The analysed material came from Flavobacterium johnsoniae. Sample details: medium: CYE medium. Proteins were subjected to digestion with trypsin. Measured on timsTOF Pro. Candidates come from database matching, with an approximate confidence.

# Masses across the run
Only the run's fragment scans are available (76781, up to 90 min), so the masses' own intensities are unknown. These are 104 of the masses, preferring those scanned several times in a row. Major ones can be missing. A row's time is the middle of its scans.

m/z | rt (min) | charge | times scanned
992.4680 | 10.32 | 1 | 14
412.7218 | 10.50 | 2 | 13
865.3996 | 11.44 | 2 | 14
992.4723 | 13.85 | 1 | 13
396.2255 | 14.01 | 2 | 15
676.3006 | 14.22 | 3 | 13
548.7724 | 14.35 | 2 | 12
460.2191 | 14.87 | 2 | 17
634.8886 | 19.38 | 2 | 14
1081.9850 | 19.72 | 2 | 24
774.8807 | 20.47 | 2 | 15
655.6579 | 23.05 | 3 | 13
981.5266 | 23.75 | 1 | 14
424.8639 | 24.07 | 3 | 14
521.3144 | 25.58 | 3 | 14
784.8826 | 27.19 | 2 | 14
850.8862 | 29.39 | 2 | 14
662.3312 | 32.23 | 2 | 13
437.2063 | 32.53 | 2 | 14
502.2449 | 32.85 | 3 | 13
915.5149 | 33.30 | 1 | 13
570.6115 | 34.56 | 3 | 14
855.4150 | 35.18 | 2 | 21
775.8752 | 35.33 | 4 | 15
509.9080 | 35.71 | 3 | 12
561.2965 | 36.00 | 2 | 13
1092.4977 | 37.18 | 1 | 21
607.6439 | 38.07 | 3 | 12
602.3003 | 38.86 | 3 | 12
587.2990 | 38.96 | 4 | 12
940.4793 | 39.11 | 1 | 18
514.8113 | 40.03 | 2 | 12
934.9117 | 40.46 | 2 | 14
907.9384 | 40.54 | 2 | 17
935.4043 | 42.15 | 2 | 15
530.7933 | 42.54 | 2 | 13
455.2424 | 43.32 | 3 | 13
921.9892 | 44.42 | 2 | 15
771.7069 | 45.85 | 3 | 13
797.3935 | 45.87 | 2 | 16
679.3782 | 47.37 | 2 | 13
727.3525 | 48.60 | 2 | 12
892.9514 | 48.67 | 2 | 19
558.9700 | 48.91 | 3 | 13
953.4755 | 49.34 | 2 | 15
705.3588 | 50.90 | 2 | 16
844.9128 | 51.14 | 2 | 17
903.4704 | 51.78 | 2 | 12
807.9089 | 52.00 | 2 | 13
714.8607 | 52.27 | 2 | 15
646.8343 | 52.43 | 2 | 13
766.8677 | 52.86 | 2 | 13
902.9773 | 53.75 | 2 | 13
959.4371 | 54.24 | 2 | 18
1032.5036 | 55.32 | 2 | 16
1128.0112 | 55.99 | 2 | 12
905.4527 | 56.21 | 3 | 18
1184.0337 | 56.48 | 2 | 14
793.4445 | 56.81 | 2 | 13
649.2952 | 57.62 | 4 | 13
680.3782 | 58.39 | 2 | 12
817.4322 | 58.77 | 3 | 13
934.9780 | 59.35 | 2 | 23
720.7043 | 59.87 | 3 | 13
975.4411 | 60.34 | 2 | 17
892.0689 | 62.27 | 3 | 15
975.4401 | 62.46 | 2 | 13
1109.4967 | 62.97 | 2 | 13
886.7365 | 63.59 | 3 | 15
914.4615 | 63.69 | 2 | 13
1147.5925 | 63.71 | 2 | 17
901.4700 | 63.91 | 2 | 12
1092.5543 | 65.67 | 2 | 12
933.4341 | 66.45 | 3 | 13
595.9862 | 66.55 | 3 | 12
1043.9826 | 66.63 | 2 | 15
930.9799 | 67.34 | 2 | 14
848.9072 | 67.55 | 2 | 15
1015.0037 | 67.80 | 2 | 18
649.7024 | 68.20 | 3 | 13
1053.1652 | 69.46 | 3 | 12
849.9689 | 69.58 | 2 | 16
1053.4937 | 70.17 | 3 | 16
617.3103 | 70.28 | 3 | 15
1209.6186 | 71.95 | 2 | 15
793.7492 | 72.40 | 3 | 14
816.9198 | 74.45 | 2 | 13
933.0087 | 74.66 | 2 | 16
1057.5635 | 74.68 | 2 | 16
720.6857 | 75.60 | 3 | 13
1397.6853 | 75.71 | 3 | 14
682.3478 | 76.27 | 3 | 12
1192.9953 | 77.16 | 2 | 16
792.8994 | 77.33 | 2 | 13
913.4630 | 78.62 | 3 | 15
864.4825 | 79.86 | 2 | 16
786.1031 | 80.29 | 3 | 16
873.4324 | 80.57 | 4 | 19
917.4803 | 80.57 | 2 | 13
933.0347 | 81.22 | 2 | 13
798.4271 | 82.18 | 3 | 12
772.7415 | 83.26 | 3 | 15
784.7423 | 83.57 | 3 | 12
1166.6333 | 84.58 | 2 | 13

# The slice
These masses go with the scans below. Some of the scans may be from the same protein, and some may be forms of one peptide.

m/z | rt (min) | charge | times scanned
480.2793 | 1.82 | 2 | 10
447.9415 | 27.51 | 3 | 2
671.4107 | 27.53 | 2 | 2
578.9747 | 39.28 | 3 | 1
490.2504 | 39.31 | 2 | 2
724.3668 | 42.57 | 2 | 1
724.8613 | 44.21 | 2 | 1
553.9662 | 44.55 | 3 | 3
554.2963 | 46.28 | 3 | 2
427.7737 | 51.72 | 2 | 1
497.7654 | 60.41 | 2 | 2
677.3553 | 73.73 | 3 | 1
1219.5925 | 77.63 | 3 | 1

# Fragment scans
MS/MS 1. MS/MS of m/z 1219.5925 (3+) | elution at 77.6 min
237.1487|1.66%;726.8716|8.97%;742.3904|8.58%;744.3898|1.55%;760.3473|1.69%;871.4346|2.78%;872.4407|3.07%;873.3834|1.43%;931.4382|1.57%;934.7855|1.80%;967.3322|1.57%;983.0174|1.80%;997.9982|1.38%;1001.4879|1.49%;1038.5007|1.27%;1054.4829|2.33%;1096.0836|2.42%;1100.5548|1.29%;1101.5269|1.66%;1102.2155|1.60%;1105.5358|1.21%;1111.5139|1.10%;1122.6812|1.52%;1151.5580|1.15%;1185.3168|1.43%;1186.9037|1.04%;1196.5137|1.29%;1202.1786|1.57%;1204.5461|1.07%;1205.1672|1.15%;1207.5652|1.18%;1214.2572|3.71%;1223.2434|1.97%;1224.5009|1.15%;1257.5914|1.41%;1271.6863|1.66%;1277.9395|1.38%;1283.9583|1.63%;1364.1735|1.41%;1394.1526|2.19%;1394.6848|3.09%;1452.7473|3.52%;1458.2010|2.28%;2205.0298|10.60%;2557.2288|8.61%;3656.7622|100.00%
Rank 1: MGMPIETQIDMPKEEFEVVPAALTQEPNIENR
Confidence in the match: 0.60
Runners-up: another sequence or form (0.40)
Matched peaks: 742.3904: y6; 871.4346: y7; 1100.5548: y9; 1452.7473: y13; 726.8716: y13(2+); 760.3473: b7; 1001.4879: b9; 2205.0298: b19; 1151.5580: b20(2+); 2557.2288: b23; 1458.2010: b26(2+); 872.4407: y7 M+1

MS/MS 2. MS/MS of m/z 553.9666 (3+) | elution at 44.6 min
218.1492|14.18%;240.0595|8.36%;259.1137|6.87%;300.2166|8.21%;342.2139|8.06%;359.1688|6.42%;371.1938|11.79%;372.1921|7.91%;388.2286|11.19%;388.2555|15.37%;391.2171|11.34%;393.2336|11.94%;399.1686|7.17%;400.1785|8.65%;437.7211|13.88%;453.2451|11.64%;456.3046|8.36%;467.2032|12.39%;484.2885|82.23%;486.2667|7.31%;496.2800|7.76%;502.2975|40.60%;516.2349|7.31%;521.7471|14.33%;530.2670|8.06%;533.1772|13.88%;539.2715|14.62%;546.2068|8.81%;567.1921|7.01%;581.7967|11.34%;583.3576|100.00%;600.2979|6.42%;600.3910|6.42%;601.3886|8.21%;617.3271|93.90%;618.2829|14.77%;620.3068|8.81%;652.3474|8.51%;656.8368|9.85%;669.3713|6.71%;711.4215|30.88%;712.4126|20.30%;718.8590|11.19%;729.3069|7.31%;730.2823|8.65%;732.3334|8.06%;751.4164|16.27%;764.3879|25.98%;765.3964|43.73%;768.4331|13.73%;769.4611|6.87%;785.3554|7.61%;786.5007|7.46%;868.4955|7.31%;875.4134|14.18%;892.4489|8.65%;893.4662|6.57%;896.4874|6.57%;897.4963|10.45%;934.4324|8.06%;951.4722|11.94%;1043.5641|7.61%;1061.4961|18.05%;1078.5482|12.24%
Rank 1: VRDIVQGQFDNGLAK
Confidence in the match: 0.99
Matched peaks: 218.1492: y2; 388.2555: y4; 502.2975: y5; 617.3271: y6; 764.3879: y7; 892.4489: y8; 539.2715: y10(2+); 484.2885: b4; 583.3576: b5; 711.4215: b6; 768.4331: b7; 896.4874: b8; 1043.5641: b9; 600.2979: y6-17; 875.4134: y8-17; 437.7211: y8-18(2+); 530.2670: y10-18(2+); 751.4164: b7-17; 868.4955: a8

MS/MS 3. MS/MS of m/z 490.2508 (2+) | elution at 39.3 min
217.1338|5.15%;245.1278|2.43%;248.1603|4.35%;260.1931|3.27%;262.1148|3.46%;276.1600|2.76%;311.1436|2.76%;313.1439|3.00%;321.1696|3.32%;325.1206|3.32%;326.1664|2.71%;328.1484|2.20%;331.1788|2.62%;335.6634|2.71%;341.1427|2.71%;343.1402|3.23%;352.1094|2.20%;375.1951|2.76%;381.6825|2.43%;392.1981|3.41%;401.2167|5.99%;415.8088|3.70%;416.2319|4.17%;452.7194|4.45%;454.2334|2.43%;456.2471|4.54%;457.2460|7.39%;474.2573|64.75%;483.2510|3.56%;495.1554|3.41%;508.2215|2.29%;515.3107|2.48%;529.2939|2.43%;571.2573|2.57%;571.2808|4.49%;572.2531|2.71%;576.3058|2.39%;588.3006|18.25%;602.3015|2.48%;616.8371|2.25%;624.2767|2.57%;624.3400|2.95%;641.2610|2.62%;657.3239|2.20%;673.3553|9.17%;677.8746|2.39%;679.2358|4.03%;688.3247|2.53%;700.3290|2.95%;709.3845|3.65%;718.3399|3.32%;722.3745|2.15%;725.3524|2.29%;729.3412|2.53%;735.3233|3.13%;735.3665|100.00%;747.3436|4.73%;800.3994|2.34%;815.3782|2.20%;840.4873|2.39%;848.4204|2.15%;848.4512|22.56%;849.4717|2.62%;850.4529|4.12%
Rank 1: MIFNPETK
Confidence in the match: 0.99
Matched peaks: 248.1603: y2; 474.2573: y4; 588.3006: y5; 735.3665: y6; 848.4512: y7; 245.1278: b2; 392.1981: b3; 456.2471: y4-18; 571.2808: y5-17; 718.3399: y6-17; 815.3782: b7-18; 217.1338: a2; 328.1484: PET internal; 341.1427: NPE internal

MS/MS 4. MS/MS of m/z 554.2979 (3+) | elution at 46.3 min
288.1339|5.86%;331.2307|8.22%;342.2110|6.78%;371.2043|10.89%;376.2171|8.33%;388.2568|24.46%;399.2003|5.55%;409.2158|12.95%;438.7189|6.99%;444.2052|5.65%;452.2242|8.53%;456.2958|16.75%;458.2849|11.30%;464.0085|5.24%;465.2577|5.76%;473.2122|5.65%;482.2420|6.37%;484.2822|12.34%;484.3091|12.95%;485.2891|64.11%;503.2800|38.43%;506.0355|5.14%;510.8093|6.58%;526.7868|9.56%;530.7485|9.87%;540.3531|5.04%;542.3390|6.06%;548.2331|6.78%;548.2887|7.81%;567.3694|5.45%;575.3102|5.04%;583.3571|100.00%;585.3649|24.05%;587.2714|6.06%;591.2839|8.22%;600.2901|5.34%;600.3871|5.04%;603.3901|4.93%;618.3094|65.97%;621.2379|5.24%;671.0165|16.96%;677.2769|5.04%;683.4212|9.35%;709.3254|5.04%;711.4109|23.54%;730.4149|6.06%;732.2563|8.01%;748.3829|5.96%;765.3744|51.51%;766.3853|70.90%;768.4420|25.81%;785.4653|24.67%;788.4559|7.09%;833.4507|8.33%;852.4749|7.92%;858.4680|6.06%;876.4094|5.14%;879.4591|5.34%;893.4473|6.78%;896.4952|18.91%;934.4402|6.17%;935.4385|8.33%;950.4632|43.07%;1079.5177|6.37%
Relative to scan 2, the neutral mass is about 0.99 Da heavier. Recurring here: scan 2's b4, b5, b6, b7, b8 and y4. Moved by the same mass: scan 2's y5 to 503.2800, y6 to 618.3094, y7 to 765.3744, y8 to 893.4473.
Rank 1: VRDIVQGQFDN(deam)GLAK
Confidence in the match: 0.99
Matched peaks: 331.2307: y3; 388.2568: y4; 503.2800: y5; 618.3094: y6; 765.3744: y7; 893.4473: y8; 950.4632: y9; 371.2043: b3; 484.2822: b4; 583.3571: b5; 711.4109: b6; 768.4420: b7; 896.4952: b8; 600.2901: y6-18; 876.4094: y8-17; 530.7485: y10-18(2+); 879.4591: b8-17; 456.2958: a4; 683.4212: a6; 548.2887: precursor-18(3+)

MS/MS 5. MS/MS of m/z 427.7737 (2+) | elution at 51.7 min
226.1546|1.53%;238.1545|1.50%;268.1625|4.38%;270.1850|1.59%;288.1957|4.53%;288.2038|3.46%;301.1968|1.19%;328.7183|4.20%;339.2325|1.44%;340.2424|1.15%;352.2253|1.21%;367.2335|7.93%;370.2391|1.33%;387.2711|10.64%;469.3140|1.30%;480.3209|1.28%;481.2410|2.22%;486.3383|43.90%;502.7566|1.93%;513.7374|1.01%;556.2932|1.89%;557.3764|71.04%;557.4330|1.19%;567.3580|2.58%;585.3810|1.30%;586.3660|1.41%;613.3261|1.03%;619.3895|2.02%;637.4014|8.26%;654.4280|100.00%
Rank 1: SIPAVVLR
Confidence in the match: 0.90
Matched peaks: 288.2038: y2; 387.2711: y3; 486.3383: y4; 557.3764: y5; 654.4280: y6; 567.3580: b6; 370.2391: y3-17; 469.3140: y4-17; 637.4014: y6-17; 270.1850: a3; 367.2335: PAVV internal; 480.3209: PAVVL internal

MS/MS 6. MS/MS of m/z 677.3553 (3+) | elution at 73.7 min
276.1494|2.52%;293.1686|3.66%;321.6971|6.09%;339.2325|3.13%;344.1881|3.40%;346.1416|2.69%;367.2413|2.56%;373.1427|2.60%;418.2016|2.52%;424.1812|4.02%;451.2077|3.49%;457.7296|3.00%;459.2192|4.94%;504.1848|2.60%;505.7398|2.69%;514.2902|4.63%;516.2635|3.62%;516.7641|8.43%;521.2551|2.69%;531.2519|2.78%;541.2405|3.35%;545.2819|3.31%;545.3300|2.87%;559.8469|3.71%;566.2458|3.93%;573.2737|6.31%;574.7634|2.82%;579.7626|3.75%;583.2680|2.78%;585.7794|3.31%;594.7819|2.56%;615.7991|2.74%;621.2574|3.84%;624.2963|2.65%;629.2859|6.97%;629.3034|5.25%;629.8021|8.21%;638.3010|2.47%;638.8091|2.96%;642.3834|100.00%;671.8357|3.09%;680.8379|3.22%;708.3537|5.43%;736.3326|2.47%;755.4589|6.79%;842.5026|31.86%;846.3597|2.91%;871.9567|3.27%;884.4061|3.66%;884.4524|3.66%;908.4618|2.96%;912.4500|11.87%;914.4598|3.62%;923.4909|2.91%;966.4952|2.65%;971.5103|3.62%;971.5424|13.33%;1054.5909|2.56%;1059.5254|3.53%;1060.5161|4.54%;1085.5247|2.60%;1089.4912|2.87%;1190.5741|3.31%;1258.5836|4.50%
Rank 1: VSTKEYGFFESIPVGLEK
Confidence in the match: 0.90
Matched peaks: 545.3300: y5; 642.3834: y6; 321.6971: y6(2+); 755.4589: y7; 842.5026: y8; 971.5424: y9; 871.9567: y15(2+); 708.3537: b6; 912.4500: b8; 1059.5254: b9; 594.7819: b10(2+); 638.3010: b11(2+); 521.2551: b9-18(2+); 585.7794: b10-18(2+); 629.2859: b11-18(2+); 884.4524: a8

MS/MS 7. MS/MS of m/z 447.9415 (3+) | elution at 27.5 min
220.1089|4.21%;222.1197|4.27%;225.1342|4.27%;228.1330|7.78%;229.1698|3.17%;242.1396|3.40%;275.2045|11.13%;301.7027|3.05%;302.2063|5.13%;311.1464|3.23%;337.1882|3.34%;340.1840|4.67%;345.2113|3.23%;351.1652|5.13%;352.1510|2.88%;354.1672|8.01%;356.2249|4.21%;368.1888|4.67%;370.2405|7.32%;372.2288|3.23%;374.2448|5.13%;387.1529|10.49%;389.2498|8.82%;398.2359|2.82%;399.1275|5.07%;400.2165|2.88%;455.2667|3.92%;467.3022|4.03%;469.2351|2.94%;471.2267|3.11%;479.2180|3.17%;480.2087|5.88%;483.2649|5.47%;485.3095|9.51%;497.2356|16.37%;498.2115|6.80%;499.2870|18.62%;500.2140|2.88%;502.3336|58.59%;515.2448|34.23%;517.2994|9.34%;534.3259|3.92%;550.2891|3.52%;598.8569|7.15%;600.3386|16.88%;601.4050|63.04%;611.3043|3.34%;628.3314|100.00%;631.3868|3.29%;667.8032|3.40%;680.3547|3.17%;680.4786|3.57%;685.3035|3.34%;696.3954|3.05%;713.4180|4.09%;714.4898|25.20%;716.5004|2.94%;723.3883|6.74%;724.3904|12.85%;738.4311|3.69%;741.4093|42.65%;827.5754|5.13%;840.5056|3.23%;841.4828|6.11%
Rank 1: KQEELLVLNKK
Confidence in the match: 0.99
Matched peaks: 275.2045: y2; 389.2498: y3; 502.3336: y4; 601.4050: y5; 714.4898: y6; 827.5754: y7; 515.2448: b4; 628.3314: b5; 741.4093: b6; 372.2288: y3-17; 485.3095: y4-17; 534.3259: y9-18(2+); 598.8569: y10-17(2+); 368.1888: b3-18; 497.2356: b4-18; 498.2115: b4-17; 611.3043: b5-17; 724.3904: b6-17; 229.1698: a2; 713.4180: a6; 228.1330: LN internal; 387.1529: QEE internal

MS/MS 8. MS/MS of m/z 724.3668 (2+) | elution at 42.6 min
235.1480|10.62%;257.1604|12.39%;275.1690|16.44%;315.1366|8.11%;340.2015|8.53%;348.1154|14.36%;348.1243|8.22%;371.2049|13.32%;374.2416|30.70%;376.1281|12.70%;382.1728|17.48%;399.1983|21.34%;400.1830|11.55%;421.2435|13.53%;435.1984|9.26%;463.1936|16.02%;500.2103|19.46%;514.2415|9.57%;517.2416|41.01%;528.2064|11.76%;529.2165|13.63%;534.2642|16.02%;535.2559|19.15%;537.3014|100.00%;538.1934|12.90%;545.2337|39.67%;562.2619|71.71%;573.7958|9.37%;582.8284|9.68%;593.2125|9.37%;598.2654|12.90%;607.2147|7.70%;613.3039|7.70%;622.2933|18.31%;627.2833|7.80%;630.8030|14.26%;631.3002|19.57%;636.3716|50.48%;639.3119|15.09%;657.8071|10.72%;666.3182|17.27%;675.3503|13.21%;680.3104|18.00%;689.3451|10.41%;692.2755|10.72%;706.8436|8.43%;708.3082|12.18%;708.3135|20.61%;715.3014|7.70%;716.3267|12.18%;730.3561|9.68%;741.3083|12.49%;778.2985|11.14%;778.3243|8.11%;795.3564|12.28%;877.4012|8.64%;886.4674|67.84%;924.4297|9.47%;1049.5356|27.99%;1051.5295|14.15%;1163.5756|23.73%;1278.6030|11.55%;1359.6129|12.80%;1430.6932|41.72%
Rank 1: VANNYYSVYVQK
Confidence in the match: 0.99
Matched peaks: 275.1690: y2; 374.2416: y3; 537.3014: y4; 636.3716: y5; 886.4674: y7; 1049.5356: y8; 1163.5756: y9; 639.3119: y10(2+); 399.1983: b4; 562.2619: b5; 630.8030: y10-17(2+); 666.3182: y11-17(2+); 382.1728: b4-17; 545.2337: b5-17; 257.1604: a3; 371.2049: a4; 534.2642: a5; 463.1936: ANNY internal; 528.2064: NYYS internal; 631.3002: y10-17(2+) M+1

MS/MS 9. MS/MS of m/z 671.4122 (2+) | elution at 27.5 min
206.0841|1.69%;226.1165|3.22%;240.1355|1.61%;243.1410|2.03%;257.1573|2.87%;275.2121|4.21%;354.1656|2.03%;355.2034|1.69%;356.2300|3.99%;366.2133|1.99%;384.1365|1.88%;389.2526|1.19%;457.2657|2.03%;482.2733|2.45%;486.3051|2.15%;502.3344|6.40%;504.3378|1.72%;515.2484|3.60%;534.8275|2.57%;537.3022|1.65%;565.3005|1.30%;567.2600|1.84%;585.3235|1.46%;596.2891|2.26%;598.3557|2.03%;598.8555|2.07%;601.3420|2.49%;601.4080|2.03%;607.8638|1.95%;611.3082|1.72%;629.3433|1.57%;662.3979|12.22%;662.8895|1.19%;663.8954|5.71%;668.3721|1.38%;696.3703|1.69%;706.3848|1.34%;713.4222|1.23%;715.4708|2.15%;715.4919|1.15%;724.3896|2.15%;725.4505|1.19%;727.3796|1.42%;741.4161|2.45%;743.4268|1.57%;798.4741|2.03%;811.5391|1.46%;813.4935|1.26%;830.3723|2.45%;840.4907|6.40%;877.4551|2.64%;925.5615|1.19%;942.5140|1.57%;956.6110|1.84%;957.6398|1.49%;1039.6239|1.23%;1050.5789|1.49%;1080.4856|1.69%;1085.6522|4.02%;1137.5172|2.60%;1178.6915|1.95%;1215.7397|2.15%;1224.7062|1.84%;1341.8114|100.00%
Same neutral mass as scan 7, at another charge and at about the same time. Recurring here: scan 7's b4, b6, y2, y3, y4 and y5.
Rank 1: KQEELLVLNKK
Confidence in the match: 0.99
Matched peaks: 275.2121: y2; 389.2526: y3; 502.3344: y4; 601.4080: y5; 956.6110: y8; 1085.6522: y9; 257.1573: b2; 515.2484: b4; 741.4161: b6; 840.4907: b7; 598.3557: b10(2+); 534.8275: y9-17(2+); 598.8555: y10-17(2+); 240.1355: b2-17; 611.3082: b5-17; 724.3896: b6-17; 1050.5789: b9-17; 1178.6915: b10-17; 713.4222: a6; 662.3979: precursor-18(2+); 662.8895: precursor-17(2+); 1341.8114: precursor; 356.2300: LNK internal

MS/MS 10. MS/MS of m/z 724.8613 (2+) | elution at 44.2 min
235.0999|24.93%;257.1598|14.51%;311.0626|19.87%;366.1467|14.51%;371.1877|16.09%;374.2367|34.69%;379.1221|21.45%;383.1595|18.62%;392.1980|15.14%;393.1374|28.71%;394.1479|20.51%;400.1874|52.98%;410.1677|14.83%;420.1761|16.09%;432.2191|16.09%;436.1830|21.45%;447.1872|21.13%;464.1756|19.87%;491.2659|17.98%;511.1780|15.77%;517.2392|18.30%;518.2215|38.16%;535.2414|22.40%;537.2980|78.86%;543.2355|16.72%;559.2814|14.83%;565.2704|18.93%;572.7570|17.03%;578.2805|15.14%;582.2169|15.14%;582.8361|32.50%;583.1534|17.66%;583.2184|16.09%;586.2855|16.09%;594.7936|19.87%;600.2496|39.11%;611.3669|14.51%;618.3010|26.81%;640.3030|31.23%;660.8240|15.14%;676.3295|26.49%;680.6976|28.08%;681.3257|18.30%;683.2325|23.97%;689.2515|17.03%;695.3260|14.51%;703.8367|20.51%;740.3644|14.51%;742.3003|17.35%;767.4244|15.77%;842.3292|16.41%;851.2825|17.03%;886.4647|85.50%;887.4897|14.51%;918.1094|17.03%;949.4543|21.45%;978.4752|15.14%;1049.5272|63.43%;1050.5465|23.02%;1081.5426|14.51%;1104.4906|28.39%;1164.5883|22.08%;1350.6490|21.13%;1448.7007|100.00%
Rank 1: VANN(deam)YYSVYVQK
Confidence in the match: 0.35
Runners-up: VAN(deam)NYYSVYVQK (0.10); another sequence or form (0.55)
Localization is not certain.
Matched peaks (top candidate): 374.2367: y3; 537.2980: y4; 886.4647: y7; 1049.5272: y8; 400.1874: b4; 383.1595: b4-17; 257.1598: a3; 1448.7007: precursor; 393.1374: NN(deam)Y internal; 464.1756: ANN(deam)Y internal

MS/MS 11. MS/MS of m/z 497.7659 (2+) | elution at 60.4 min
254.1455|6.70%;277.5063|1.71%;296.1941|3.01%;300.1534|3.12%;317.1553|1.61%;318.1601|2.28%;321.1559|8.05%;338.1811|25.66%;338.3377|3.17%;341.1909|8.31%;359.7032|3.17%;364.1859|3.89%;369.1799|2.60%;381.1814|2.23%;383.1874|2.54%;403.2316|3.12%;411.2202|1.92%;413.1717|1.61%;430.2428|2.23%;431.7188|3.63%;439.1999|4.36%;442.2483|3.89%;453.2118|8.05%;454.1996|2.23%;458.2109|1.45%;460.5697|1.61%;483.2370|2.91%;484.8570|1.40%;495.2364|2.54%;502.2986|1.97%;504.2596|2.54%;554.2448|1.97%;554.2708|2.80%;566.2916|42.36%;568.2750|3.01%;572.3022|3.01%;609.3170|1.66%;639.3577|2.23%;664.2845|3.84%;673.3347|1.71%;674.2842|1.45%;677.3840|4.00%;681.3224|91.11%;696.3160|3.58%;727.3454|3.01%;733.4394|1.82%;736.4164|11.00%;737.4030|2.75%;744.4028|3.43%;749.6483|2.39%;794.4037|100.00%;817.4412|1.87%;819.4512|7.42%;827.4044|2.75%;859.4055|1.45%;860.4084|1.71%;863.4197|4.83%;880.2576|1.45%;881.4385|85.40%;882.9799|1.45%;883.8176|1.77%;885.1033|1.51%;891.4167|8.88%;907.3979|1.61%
Rank 1: LSLDLDYR
Confidence in the match: 0.99
Matched peaks: 338.1811: y2; 453.2118: y3; 566.2916: y4; 681.3224: y5; 794.4037: y6; 881.4385: y7; 321.1559: y2-17; 664.2845: y5-17; 863.4197: y7-18; 296.1941: b3-18; 411.2202: b4-18

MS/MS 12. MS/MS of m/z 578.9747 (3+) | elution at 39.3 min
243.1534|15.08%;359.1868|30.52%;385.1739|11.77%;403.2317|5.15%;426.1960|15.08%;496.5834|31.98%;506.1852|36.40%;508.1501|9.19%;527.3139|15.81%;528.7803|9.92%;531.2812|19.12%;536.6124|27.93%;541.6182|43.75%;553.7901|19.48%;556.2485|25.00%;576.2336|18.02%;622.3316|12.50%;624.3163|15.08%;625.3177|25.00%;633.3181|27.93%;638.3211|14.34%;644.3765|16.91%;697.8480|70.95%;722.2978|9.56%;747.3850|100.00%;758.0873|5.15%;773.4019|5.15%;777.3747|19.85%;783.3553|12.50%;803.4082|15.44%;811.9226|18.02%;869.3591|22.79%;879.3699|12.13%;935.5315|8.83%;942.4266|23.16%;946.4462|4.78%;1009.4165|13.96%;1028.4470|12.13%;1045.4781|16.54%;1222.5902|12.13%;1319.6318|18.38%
Rank 1: LQVENSEYKIQEVR
Confidence in the match: 0.99
Matched peaks: 403.2317: y3; 531.2812: y4; 644.3765: y5; 935.5315: y7; 633.3181: y10(2+); 697.8480: y11(2+); 747.3850: y12(2+); 624.3163: y10-18(2+); 783.3553: b7-17

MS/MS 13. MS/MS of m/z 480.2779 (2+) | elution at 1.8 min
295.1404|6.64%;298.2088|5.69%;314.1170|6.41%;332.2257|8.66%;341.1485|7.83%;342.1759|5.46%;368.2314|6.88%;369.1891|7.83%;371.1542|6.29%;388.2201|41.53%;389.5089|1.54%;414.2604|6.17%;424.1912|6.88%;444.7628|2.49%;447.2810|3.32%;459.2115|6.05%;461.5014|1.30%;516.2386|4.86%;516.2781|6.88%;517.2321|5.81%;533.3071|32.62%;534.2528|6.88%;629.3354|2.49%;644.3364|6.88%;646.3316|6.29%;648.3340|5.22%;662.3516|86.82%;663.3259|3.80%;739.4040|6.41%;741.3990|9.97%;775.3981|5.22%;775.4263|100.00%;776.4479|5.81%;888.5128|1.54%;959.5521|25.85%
Rank 1: AILESNKGK
Confidence in the match: 0.99
Matched peaks: 332.2257: y3; 533.3071: y5; 662.3516: y6; 775.4263: y7; 388.2201: y7(2+); 888.5128: y8; 444.7628: y8(2+); 298.2088: b3; 516.2781: y5-17; 644.3364: y6-18; 739.4040: b7-17; 959.5521: precursor

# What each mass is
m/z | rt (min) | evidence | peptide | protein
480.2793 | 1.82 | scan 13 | AILESNKGK | Zinc metalloprotease (A5FKS9)
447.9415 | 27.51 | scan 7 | KQEELLVLNKK | Outer membrane protein TolC (A0A1M5H402)
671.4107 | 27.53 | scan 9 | KQEELLVLNKK | Outer membrane protein TolC (A0A1M5H402)
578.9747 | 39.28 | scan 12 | LQVENSEYKIQEVR | Outer membrane protein TolC (A0A1M5H402)
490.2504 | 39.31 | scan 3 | MIFNPETK | Zinc metalloprotease (A5FKS9)
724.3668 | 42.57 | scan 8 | VANNYYSVYVQK | Outer membrane protein TolC (A0A1M5H402)
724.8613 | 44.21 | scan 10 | VANN(deam)YYSVYVQK (only a guess) | Outer membrane protein TolC (A0A1M5H402), if the peptide is right
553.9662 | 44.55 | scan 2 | VRDIVQGQFDNGLAK | Outer membrane protein TolC (A0A1M5H402)
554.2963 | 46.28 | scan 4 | VRDIVQGQFDN(deam)GLAK | Outer membrane protein TolC (A0A1M5H402)
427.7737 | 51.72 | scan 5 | SIPAVVLR | Zinc metalloprotease (A5FKS9)
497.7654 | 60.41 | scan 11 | LSLDLDYR | Outer membrane protein TolC (A0A1M5H402)
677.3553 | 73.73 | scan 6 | VSTKEYGFFESIPVGLEK | Zinc metalloprotease (A5FKS9)
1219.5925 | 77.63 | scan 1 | MGMPIETQIDMPKEEFEVVPAALTQEPNIENR (uncertain) | Outer membrane protein TolC (A0A1M5H402), if the peptide is right

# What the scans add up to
- Scans 2, 4, 7, 8, 9, 11 and 12: 5 peptides of Outer membrane protein TolC (SAMN05444388_101684, A0A1M5H402). These scans cover residues 44-57, 147-158, 174-188, 263-273 and 353-360 of its 444 residues. Scans 1 and 10 may belong here too.
- Scans 3, 5, 6 and 13: 4 peptides of Zinc metalloprotease (Fjoh_1159, A5FKS9). These scans cover residues 257-273, 310-327 and 341-348 of its 447 residues.